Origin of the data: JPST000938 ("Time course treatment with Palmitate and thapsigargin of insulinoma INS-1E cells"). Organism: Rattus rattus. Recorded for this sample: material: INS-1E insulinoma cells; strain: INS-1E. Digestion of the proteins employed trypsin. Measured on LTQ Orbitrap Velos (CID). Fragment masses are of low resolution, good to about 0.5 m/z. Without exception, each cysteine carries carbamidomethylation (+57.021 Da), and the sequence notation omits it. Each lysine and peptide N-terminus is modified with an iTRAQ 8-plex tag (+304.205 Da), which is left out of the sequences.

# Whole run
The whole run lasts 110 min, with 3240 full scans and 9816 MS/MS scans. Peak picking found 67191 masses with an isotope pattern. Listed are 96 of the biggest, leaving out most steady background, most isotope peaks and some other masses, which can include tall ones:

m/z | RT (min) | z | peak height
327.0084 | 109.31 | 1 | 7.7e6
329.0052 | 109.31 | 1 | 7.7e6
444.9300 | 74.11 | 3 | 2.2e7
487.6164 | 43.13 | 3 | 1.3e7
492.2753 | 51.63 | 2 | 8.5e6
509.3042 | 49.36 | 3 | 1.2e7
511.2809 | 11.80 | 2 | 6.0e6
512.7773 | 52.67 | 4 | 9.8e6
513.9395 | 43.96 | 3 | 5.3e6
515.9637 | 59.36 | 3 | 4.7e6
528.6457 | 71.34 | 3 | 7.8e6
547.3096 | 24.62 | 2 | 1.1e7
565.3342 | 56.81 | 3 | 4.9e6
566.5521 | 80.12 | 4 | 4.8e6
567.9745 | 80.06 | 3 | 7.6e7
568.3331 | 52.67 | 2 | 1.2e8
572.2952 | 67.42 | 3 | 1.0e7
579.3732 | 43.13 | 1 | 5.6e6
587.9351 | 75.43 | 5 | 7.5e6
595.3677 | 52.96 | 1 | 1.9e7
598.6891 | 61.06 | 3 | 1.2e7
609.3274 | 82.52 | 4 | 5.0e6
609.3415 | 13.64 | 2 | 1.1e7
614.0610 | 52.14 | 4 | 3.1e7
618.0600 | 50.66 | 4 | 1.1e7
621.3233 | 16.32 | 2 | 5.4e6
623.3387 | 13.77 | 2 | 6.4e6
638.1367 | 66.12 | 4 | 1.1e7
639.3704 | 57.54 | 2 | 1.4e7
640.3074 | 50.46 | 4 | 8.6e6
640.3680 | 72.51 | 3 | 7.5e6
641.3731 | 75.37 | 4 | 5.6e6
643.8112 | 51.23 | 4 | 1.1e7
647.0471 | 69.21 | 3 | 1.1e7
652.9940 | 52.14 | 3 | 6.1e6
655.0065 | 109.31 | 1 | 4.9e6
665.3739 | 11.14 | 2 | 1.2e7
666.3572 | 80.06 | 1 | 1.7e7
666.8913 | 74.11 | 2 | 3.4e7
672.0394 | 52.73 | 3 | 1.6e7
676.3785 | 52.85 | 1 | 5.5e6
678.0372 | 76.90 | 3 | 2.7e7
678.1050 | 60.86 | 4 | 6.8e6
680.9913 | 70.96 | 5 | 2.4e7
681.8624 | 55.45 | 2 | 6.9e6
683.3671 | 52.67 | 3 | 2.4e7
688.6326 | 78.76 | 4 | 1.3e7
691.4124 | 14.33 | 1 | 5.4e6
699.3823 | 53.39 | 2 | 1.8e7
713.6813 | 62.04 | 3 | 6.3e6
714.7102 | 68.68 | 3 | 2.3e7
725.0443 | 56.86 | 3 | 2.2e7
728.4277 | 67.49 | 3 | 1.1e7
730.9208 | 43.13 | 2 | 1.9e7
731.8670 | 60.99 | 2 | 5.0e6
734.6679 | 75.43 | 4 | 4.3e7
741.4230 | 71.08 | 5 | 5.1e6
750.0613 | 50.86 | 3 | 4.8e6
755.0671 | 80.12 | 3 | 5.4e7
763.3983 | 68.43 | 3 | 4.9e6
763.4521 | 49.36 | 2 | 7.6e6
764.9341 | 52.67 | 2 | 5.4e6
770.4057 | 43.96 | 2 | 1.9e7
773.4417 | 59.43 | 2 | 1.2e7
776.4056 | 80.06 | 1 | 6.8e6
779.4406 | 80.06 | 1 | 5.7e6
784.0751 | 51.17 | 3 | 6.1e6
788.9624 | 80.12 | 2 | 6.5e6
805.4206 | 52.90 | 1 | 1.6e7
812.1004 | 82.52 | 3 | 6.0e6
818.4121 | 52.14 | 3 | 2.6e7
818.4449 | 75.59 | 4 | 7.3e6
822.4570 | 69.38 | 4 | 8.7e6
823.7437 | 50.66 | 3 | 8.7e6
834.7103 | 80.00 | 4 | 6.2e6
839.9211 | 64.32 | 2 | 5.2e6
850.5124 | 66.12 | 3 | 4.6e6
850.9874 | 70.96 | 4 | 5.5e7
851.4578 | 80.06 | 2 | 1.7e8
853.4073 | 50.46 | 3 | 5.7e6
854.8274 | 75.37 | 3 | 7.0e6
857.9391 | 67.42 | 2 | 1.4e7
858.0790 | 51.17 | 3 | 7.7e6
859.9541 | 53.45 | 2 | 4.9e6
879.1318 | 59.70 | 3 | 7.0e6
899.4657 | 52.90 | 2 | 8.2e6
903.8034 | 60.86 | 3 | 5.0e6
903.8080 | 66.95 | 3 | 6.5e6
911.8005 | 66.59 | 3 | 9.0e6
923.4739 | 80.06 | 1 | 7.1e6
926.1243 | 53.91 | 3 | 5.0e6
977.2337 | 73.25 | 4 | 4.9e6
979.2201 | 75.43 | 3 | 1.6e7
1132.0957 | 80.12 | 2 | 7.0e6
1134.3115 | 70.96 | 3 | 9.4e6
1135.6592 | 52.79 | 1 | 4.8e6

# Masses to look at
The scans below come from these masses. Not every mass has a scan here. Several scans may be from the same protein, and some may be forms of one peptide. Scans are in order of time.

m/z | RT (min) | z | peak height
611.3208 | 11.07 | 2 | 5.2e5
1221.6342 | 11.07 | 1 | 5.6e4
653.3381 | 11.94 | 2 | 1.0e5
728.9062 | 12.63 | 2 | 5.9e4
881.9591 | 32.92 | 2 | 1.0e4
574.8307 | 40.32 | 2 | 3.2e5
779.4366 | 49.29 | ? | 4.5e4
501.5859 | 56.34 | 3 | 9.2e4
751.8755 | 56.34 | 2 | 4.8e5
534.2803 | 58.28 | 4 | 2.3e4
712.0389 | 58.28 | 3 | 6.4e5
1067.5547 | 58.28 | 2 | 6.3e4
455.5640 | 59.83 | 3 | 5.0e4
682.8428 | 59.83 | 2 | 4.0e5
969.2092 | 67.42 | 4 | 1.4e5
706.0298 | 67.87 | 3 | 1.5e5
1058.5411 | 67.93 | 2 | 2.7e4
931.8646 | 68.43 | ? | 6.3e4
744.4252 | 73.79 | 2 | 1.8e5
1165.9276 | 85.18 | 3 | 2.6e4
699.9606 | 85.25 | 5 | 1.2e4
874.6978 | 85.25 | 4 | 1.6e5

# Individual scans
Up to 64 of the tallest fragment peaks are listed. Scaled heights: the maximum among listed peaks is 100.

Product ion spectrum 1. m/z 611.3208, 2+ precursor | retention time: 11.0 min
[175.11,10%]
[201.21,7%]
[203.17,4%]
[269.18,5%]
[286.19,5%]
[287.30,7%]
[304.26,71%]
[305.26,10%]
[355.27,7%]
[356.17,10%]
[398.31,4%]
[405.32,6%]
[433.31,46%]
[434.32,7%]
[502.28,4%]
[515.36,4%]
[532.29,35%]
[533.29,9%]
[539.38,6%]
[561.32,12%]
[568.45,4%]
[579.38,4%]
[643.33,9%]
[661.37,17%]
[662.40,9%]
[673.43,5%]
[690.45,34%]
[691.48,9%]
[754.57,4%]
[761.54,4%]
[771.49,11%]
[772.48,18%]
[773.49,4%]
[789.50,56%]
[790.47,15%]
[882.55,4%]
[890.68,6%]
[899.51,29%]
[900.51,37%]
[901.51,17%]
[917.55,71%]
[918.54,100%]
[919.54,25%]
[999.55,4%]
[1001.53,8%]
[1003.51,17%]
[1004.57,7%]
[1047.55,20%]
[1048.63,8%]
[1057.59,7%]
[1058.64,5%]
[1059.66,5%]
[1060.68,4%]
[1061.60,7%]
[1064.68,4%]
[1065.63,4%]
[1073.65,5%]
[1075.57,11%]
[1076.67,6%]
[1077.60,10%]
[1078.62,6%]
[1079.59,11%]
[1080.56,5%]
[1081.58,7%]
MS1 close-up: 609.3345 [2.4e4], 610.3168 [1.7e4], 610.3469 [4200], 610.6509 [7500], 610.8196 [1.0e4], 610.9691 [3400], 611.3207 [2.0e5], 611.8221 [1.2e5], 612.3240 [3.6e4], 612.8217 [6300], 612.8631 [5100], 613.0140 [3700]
Labelled peaks: 175.11 (y1), 286.19 (y2-18), 304.26 (y2), 405.32 (a1), 433.31 (b1 or y3), 515.36 (y4-17), 532.29 (y4), 561.32 (b2), 643.33 (y5-18), 661.37 (y5), 673.43 (b3-17), 690.45 (b3), 691.48 (b3+i), 761.54 (a4), 771.49 (b4-18), 772.48 (b4-17), 773.49 (b4-17+i), 789.50 (y6 or b4), 900.51 (b5-18), 918.54 (b5), 919.54 (b5+i), 1047.55 (b6), 1048.63 (b6+i)
Top hit: QQEVEER - almost certain
Source protein: Spliceosome associated factor 3, U4/U6 recycling protein (Sart3, D3ZAS8, Rattus norvegicus)

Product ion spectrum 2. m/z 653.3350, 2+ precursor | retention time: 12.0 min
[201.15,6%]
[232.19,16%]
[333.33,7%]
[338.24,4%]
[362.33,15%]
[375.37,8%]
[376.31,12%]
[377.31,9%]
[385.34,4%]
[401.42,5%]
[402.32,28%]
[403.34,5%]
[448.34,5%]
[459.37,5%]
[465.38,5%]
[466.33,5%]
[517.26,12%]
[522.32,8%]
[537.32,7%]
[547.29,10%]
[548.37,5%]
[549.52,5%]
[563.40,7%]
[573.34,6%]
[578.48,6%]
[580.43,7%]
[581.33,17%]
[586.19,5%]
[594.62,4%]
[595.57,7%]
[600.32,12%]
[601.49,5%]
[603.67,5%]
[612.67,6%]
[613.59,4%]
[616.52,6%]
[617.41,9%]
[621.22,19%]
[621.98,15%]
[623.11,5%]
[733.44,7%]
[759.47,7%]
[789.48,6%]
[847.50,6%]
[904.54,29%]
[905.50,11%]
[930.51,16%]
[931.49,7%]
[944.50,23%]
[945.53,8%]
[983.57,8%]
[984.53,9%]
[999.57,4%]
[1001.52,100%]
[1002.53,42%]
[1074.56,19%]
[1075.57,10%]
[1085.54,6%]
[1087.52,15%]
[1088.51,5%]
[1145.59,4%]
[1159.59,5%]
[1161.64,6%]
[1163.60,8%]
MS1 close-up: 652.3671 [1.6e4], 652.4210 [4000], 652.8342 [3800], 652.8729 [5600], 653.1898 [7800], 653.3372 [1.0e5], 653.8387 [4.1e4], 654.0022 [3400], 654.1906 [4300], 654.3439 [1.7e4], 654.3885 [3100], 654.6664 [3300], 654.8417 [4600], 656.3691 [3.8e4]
Labelled peaks: 362.33 (b1), 385.34 (y3-17), 402.32 (y3), 403.34 (y3+i), 459.37 (b2), 517.26 (y4), 573.34 (b3), 733.44 (y6), 789.48 (b5), 847.50 (y7), 904.54 (b6), 905.50 (b6+i), 944.50 (y8), 945.53 (y8+i), 999.57 (b7-18)
Top hit: GPNSEDLNR - highly likely
Source protein: Trafficking protein particle complex subunit 10 (Trappc10, F1MAQ4, Rattus norvegicus)

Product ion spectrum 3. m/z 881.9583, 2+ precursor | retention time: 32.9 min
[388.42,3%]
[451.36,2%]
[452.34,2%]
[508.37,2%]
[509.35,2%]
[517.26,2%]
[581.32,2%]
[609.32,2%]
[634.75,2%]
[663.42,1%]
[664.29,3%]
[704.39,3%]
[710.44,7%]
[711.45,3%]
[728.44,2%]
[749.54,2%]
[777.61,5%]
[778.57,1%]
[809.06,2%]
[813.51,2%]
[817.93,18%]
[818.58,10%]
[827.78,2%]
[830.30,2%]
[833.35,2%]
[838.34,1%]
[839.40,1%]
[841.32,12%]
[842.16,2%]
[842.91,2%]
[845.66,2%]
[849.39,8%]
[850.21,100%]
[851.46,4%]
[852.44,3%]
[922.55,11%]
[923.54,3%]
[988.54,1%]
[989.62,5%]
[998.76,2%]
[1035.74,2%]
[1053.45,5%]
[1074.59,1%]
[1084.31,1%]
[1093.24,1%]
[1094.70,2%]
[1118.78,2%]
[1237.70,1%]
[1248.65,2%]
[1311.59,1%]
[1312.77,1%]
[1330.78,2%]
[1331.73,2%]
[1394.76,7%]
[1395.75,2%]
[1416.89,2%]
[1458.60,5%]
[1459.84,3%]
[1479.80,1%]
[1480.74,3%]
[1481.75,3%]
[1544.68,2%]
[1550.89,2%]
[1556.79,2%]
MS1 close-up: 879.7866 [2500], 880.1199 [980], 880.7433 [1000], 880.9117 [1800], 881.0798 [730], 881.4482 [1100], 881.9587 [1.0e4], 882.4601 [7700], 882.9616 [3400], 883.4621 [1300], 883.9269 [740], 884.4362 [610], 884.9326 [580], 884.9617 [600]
Labelled peaks: 451.36 (y1), 452.34 (b1), 508.37 (y2), 581.32 (b2), 710.44 (y4), 711.45 (y4+i), 841.32 (b4), 842.16 (b4+i), 922.55 (y6), 923.54 (y6+i), 1053.45 (b6)
Top hit: M[Oxidation]EM[Oxidation]LPDTTGK - highly likely
Source protein: Synaptopodin-2 (Synpo2, D4A702, Rattus norvegicus)

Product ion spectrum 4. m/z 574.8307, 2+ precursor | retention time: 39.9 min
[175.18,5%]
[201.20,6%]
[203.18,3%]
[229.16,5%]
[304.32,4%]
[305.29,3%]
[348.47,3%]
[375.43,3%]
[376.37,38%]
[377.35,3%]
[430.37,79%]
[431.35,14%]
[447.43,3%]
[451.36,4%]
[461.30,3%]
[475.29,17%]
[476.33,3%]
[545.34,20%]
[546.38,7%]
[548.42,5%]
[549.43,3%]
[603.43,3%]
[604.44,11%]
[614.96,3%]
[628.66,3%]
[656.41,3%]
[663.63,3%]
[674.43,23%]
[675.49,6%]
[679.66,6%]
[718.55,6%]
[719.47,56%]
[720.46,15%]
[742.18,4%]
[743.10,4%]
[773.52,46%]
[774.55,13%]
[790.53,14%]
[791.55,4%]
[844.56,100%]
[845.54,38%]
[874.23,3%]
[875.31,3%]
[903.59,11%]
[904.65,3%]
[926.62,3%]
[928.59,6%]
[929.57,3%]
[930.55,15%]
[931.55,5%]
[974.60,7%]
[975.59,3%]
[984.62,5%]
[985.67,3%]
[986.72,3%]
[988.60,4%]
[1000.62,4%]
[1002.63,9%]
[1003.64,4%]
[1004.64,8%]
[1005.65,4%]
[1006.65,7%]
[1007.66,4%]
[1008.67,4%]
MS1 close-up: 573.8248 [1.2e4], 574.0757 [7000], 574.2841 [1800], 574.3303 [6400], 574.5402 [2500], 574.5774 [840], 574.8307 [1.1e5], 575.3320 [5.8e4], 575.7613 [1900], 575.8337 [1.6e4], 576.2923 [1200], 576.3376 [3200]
Labelled peaks: 175.18 (y1), 229.16 (y2-17), 376.37 (b1), 377.35 (b1+i), 430.37 (y4), 431.35 (y4+i), 447.43 (a2), 475.29 (b2), 476.33 (b2+i), 545.34 (y5), 546.38 (y5+i), 604.44 (b3), 656.41 (y6-18), 674.43 (y6), 675.49 (y6+i), 719.47 (b4), 720.46 (b4+i), 773.52 (y7), 774.55 (y7+i), 790.53 (b5), 791.55 (b5+i), 903.59 (b6), 904.65 (b6+i), 974.60 (b7), 975.59 (b7+i)
Top hit: AVEDAIAR - almost certain
Source protein: Zinc finger CCCH domain-containing protein 18 (Zc3h18, Q6TQE1, Rattus norvegicus)

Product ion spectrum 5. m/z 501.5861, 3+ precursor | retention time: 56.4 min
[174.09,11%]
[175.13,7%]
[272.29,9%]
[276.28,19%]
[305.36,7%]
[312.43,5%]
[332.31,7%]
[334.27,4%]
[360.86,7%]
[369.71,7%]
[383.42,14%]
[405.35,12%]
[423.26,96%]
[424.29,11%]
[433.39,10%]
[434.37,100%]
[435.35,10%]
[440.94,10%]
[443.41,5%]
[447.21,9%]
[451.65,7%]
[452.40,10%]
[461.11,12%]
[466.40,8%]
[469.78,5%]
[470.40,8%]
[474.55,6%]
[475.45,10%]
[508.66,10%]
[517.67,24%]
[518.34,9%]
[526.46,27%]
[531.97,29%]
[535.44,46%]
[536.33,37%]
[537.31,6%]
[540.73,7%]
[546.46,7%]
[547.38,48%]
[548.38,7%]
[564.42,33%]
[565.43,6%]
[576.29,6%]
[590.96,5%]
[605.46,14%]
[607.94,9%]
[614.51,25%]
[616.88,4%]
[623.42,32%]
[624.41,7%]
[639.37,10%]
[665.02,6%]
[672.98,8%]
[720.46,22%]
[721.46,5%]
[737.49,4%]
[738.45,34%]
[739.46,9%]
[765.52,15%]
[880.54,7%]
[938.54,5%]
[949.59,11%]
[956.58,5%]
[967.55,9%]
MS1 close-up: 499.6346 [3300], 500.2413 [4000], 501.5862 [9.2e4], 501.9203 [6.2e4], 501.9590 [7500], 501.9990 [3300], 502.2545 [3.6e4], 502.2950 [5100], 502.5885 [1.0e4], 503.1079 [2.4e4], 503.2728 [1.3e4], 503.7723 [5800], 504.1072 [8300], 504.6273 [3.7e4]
Labelled peaks: 276.28 (y2), 312.43 (y5^2), 369.71 (y6^2), 383.42 (b3^2), 405.35 (y3-18), 423.26 (y3), 424.29 (y3+i), 434.37 (b1), 435.35 (b1+i), 440.94 (b4^2), 469.78 (y7-18^2), 475.45 (b5-18^2), 518.34 (y4-18), 526.46 (y8-18^2), 531.97 (b6-18^2), 535.44 (y8^2), 547.38 (b2), 548.38 (b2+i), 605.46 (b7-18^2 or y5-18), 614.51 (b7^2), 623.42 (y5), 624.41 (y5+i), 665.02 (b8^2), 720.46 (y6-18), 737.49 (a3), 738.45 (y6), 739.46 (y6+i), 765.52 (b3), 880.54 (b4), 938.54 (y7-18), 949.59 (b5-18), 956.58 (y7), 967.55 (b5)
Top hit: ELW[Dioxidation]DSIM[Oxidation]TR - highly likely
Source protein: Spliceosome associated factor 3, U4/U6 recycling protein (Sart3, D3ZAS8, Rattus norvegicus)

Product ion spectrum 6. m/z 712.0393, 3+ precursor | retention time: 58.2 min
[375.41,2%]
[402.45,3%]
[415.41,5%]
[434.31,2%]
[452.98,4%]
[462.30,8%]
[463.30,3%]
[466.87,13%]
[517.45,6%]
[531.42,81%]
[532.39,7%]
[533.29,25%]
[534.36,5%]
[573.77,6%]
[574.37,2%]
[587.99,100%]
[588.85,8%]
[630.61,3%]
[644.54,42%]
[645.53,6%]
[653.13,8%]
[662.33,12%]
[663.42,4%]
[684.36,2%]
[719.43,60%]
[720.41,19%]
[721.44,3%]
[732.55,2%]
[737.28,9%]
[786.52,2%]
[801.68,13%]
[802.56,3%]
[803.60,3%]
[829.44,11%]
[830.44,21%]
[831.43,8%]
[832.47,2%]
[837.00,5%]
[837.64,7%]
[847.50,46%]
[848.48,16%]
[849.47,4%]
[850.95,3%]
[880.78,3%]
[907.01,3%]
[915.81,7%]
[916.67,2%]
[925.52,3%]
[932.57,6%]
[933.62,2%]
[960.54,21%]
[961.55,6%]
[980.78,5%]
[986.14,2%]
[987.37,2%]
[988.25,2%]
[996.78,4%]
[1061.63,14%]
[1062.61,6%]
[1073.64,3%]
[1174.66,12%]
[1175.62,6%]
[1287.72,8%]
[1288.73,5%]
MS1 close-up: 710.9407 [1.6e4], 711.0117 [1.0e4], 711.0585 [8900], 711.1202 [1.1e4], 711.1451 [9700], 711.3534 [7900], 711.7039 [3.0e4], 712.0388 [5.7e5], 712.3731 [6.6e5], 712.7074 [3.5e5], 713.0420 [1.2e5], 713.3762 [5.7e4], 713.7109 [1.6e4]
Labelled peaks: 434.31 (b1), 462.30 (y4), 463.30 (y4+i), 466.87 (b6^2), 531.42 (b7^2), 533.29 (y5), 534.36 (y5+i), 587.99 (b8^2), 644.54 (b9^2), 662.33 (y6), 663.42 (y6+i), 719.43 (y7), 720.41 (y7+i), 732.55 (b4), 737.28 (b11^2 or y14^2), 786.52 (b5-17), 801.68 (b12^2), 803.60 (b5), 829.44 (y8-18), 830.44 (y8-17), 831.43 (y8-17+i), 837.00 (b13^2), 847.50 (y8), 848.48 (y8+i), 850.95 (y16^2), 932.57 (b6), 933.62 (b6+i), 960.54 (y9), 961.55 (y9+i), 980.78 (b16^2), 1061.63 (b7), 1062.61 (b7+i), 1073.64 (y10), 1174.66 (b8), 1175.62 (b8+i), 1287.72 (b9), 1288.73 (b9+i)
Top hit: ERAAAEELLQGEASAER - almost certain
Source protein: Tubulin-specific chaperone C (Tbcc, M0R7S2, Rattus norvegicus)

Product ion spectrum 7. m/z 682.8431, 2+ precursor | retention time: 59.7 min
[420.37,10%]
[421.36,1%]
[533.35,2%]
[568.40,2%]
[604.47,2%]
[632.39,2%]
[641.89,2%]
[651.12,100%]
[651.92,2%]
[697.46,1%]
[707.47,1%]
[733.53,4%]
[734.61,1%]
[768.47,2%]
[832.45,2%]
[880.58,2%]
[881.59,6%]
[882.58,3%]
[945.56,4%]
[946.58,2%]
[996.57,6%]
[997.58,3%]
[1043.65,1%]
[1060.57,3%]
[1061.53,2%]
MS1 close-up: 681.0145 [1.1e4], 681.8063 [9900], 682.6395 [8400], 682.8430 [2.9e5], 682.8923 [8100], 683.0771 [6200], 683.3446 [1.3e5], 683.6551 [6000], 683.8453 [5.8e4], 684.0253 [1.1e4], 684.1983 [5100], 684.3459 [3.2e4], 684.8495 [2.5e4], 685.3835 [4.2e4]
Labelled peaks: 420.37 (b1), 421.36 (b1+i), 533.35 (b2), 604.47 (b3), 733.53 (b4), 734.61 (b4+i), 880.58 (b5), 945.56 (y7), 946.58 (y7+i), 1043.65 (b6)
Top hit: DLAEFYM[Oxidation]R - highly likely
Source protein: Trafficking protein particle complex subunit 10 (Trappc10, F1MAQ4, Rattus norvegicus)

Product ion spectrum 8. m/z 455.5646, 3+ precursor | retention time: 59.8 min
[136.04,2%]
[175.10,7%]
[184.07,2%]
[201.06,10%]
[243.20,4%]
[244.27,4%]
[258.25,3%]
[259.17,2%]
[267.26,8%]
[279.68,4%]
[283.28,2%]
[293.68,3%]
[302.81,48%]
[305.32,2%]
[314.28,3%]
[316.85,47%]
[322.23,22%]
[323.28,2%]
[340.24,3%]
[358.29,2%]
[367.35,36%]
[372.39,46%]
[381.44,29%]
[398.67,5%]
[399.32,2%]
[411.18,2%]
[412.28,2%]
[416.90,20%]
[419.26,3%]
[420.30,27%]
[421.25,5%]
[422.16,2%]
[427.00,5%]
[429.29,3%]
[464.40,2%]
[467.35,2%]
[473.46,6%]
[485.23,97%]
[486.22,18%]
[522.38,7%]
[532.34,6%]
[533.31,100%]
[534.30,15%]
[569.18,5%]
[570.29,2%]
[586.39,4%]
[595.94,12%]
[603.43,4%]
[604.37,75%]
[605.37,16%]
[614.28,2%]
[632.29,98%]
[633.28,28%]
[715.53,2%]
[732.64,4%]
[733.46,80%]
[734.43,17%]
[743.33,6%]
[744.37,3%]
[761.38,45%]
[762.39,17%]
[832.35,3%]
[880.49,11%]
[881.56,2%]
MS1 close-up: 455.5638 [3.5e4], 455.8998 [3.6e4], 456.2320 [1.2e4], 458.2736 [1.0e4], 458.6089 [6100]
The same neutral mass as scan 7, at another charge and at about the same time. The peaks in common include that scan's b1, b2, b3, b4 and b5.
Labelled peaks: 136.04 (imm. Y), 175.10 (y1), 243.20 (y3^2), 267.26 (b2^2), 302.81 (b3^2), 316.85 (y4^2), 322.23 (y2), 367.35 (b4^2), 381.44 (y5^2), 416.90 (y6^2), 420.30 (b1), 421.25 (b1+i), 473.46 (y7^2), 485.23 (y3), 486.22 (y3+i), 522.38 (b6^2), 533.31 (b2), 534.30 (b2+i), 586.39 (b3-18), 595.94 (b7^2), 604.37 (b3), 605.37 (b3+i), 632.29 (y4), 633.28 (y4+i), 733.46 (b4), 734.43 (b4+i), 743.33 (y5-18), 744.37 (y5-18+i), 761.38 (y5), 762.39 (y5+i), 832.35 (y6), 880.49 (b5), 881.56 (b5+i)
Top hit: DLAEFYM[Oxidation]R - almost certain
Source protein: Trafficking protein particle complex subunit 10 (Trappc10, F1MAQ4, Rattus norvegicus)

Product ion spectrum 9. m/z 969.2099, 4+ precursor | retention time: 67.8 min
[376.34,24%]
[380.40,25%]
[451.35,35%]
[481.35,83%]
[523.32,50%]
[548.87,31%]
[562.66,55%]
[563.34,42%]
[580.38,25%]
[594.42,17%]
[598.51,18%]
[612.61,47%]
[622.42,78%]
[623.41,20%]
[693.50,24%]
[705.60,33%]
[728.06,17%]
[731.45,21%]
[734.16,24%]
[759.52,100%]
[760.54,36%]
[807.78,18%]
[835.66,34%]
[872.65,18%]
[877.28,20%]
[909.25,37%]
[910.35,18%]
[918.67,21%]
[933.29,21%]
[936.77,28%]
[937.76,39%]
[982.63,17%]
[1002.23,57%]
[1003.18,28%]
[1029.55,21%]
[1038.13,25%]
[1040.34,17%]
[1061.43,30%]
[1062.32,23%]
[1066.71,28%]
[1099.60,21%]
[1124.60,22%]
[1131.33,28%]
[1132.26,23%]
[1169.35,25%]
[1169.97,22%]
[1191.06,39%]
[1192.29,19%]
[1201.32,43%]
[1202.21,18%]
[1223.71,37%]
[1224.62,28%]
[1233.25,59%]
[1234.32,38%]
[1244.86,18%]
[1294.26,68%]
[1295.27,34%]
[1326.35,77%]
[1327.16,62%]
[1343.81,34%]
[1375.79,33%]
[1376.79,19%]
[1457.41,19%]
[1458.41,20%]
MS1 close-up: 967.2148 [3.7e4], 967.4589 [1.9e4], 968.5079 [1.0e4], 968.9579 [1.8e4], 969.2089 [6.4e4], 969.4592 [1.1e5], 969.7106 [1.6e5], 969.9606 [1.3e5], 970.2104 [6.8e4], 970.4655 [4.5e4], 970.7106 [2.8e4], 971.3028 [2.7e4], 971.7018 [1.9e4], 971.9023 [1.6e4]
Labelled peaks: 376.34 (b1), 380.40 (b4^2), 451.35 (y1), 523.32 (b2), 580.38 (y2), 594.42 (a3), 622.42 (b3), 623.41 (b3+i), 693.50 (y3), 731.45 (a4), 759.52 (b4), 760.54 (b4+i), 835.66 (y5 or y12^2), 936.77 (b13^2), 982.63 (y6), 1002.23 (y15^2), 1029.55 (b15^2), 1061.43 (b25^3), 1066.71 (y16^2), 1131.33 (y17^2)
Top hit: AFVHW[Dioxidation]YVGEGMEEGEFSEAREDM[Oxidation]AALEK - about even; else AFVHWYVGEGM[Dioxidation]EEGEFSEAREDM[Oxidation]AALEK - less likely
Same sequence; the site is what is uncertain.
Source protein: Tubulin alpha-1A chain (Tuba1a, P68370, Rattus norvegicus) (or a close relative)

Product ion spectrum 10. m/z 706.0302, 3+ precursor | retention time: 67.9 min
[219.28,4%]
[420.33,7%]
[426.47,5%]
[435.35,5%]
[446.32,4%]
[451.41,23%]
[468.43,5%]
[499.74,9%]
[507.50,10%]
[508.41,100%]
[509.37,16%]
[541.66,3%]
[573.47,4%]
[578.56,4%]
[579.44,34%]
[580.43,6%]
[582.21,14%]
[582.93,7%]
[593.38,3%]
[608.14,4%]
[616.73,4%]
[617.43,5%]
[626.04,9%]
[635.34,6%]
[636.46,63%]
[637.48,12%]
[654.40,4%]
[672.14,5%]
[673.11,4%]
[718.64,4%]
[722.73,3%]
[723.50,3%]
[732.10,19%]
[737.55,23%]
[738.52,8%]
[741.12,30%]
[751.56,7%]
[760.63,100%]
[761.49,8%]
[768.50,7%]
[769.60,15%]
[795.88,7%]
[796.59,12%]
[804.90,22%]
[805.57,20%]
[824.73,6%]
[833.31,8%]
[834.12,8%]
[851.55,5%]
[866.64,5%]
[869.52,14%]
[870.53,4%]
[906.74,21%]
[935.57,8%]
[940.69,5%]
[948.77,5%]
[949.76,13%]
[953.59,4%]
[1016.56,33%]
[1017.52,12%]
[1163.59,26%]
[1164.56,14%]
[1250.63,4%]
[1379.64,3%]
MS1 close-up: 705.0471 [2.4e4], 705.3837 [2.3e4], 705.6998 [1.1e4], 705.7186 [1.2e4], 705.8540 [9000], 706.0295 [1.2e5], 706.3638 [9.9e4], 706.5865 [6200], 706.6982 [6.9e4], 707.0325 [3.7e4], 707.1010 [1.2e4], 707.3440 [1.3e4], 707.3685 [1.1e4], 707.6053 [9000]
Labelled peaks: 420.33 (b1), 451.41 (y1), 468.43 (y7-18^2), 508.41 (y2), 509.37 (y2+i), 573.47 (b7-18^2), 579.44 (y3), 580.43 (y3+i), 582.21 (b7^2), 626.04 (b8^2), 636.46 (y4), 637.48 (y4+i), 654.40 (b3), 732.10 (y11^2 or b10-18^2), 737.55 (y5), 738.52 (y5+i), 741.12 (b10^2), 760.63 (b11-18^2), 768.50 (b4), 769.60 (b11^2), 804.90 (b12^2), 805.57 (y12^2), 833.31 (b13^2), 851.55 (b5-18), 866.64 (y6), 869.52 (b5), 870.53 (b5+i), 935.57 (y7-18), 953.59 (y7), 1016.56 (b6), 1017.52 (b6+i), 1163.59 (b7), 1164.56 (b7+i), 1250.63 (b8), 1379.64 (b9)
Top hit: DSFNTFFSETGAGK - almost certain
Source protein: Tubulin alpha-1A chain (Tuba1a, P68370, Rattus norvegicus) (or a close relative)

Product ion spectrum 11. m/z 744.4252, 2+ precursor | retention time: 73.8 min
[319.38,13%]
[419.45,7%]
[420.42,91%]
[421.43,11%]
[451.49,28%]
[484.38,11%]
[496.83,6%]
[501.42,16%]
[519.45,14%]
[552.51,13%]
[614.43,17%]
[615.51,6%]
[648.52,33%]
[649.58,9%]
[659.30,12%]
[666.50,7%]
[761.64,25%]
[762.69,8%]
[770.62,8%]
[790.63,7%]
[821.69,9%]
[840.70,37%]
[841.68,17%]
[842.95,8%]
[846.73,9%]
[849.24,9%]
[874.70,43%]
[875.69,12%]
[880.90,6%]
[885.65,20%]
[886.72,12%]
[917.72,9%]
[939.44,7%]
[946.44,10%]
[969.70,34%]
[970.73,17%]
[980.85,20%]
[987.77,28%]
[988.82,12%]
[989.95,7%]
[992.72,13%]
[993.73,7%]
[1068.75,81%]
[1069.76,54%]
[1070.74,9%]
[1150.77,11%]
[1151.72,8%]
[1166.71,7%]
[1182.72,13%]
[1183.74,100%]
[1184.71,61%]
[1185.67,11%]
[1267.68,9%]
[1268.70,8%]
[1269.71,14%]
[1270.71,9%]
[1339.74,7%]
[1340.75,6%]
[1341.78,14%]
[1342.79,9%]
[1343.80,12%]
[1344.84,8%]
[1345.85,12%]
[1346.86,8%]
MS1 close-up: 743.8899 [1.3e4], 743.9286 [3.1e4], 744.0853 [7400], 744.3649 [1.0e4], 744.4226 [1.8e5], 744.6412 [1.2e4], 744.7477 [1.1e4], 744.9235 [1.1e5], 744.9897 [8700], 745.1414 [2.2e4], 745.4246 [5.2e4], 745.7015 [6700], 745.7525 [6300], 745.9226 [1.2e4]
Labelled peaks: 420.42 (b1), 421.43 (b1+i), 484.38 (y3-17), 501.42 (y3 or b2-18), 519.45 (b2), 614.43 (y4), 615.51 (y4+i), 648.52 (b3), 649.58 (b3+i), 761.64 (b4), 762.69 (b4+i), 840.70 (y6), 841.68 (y6+i), 874.70 (b5), 875.69 (b5+i), 969.70 (y7), 970.73 (y7+i), 987.77 (b6), 988.82 (b6+i), 1068.75 (y8), 1069.76 (y8+i), 1150.77 (b7), 1151.72 (b7+i)
Top hit: DVELLIYYR - almost certain
Source protein: von Willebrand factor A domain-containing protein 5A (Vwa5a, Q75WE7, Rattus norvegicus)

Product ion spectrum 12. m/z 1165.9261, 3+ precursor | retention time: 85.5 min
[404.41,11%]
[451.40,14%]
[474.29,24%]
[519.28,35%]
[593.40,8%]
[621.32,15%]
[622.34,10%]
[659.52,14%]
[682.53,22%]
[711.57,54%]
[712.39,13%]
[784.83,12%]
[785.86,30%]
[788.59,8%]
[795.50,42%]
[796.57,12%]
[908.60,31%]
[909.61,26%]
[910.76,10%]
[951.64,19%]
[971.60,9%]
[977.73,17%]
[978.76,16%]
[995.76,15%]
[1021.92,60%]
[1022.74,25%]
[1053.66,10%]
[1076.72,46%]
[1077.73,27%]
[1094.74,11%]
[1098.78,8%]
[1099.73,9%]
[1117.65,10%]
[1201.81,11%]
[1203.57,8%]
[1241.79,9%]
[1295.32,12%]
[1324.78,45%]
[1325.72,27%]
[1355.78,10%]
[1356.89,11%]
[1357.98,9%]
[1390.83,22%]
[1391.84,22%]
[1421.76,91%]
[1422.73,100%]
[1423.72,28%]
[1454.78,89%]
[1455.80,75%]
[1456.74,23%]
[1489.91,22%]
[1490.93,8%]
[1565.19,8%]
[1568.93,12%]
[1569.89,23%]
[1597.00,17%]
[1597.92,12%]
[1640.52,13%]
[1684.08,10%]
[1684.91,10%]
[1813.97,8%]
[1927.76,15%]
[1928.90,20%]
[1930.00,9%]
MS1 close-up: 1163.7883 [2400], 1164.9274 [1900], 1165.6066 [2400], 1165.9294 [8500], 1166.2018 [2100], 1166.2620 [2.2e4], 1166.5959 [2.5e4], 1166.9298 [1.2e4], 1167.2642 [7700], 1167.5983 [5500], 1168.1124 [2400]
Labelled peaks: 404.41 (b1), 451.40 (y1), 519.28 (b2), 659.52 (y3), 682.53 (b3), 711.57 (y9^2), 788.59 (y4), 795.50 (b4), 796.57 (b4+i), 908.60 (b5), 951.64 (y5), 995.76 (b6), 1021.92 (y14^2), 1076.72 (b7-18), 1077.73 (b7-18+i), 1094.74 (b7), 1201.81 (y17^2), 1241.79 (b8), 1324.78 (y8), 1325.72 (y8+i), 1355.78 (b9), 1421.76 (y9), 1422.73 (y9+i), 1454.78 (b10), 1455.80 (b10+i), 1568.93 (y10), 1813.97 (y12-17)
Top hit: VDYILSVM[Oxidation]NVPNFDFPPEFYEHAK - almost certain
Source protein: Guanine nucleotide-binding protein G(s) subunit alpha isoforms short (Gnas, P63095, Rattus norvegicus)

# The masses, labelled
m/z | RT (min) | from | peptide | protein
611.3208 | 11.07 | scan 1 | QQEVEER | Sart3
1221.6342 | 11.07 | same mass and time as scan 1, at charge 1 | QQEVEER | Sart3
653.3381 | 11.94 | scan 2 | GPNSEDLNR | Trappc10
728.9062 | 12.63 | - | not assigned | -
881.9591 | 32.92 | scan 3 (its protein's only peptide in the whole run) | M[Oxidation]EM[Oxidation]LPDTTGK | Synpo2 (rests on one peptide)
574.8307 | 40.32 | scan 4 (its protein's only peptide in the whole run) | AVEDAIAR | Zc3h18 (rests on one peptide)
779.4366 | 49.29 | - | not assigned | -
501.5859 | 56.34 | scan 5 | ELW[Dioxidation]DSIM[Oxidation]TR | Sart3
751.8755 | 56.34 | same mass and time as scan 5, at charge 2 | ELW[Dioxidation]DSIM[Oxidation]TR | Sart3
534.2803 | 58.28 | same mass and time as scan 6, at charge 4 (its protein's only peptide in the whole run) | ERAAAEELLQGEASAER | Tbcc (rests on one peptide)
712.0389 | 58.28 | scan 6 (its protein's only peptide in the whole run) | ERAAAEELLQGEASAER | Tbcc (rests on one peptide)
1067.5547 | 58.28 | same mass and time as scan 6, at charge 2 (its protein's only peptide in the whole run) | ERAAAEELLQGEASAER | Tbcc (rests on one peptide)
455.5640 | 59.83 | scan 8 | DLAEFYM[Oxidation]R | Trappc10
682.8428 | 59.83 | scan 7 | DLAEFYM[Oxidation]R | Trappc10
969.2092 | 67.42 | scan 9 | AFVHW[Dioxidation]YVGEGMEEGEFSEAREDM[Oxidation]AALEK (site uncertain) | Tuba1a (or a close relative)
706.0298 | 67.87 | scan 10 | DSFNTFFSETGAGK | Tuba1a (or a close relative)
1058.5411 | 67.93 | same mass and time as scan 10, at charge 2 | DSFNTFFSETGAGK | Tuba1a (or a close relative)
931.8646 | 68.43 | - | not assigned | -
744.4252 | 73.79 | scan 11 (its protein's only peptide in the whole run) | DVELLIYYR | Vwa5a (rests on one peptide)
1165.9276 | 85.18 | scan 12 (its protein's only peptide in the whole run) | VDYILSVM[Oxidation]NVPNFDFPPEFYEHAK | Gnas (rests on one peptide)
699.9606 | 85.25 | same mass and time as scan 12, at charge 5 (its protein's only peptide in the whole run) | VDYILSVM[Oxidation]NVPNFDFPPEFYEHAK | Gnas (rests on one peptide)
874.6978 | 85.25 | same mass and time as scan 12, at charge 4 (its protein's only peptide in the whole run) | VDYILSVM[Oxidation]NVPNFDFPPEFYEHAK | Gnas (rests on one peptide)

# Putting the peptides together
- Scans 1 and 5: 2 peptides of Spliceosome associated factor 3, U4/U6 recycling protein (Sart3, D3ZAS8, Rattus norvegicus). These scans cover residues 474-480 and 511-519 of its 978 residues.
- Scans 2, 7 and 8: 2 peptides of Trafficking protein particle complex subunit 10 (Trappc10, F1MAQ4, Rattus norvegicus). These scans cover residues 410-418 and 484-491 of its 1259 residues.
- Scans 9 and 10: 2 peptides of Tubulin alpha-1A chain (Tuba1a, P68370, Rattus norvegicus). These scans cover residues 47-60 and 403-430 of its 451 residues. Each could also come from a close relative.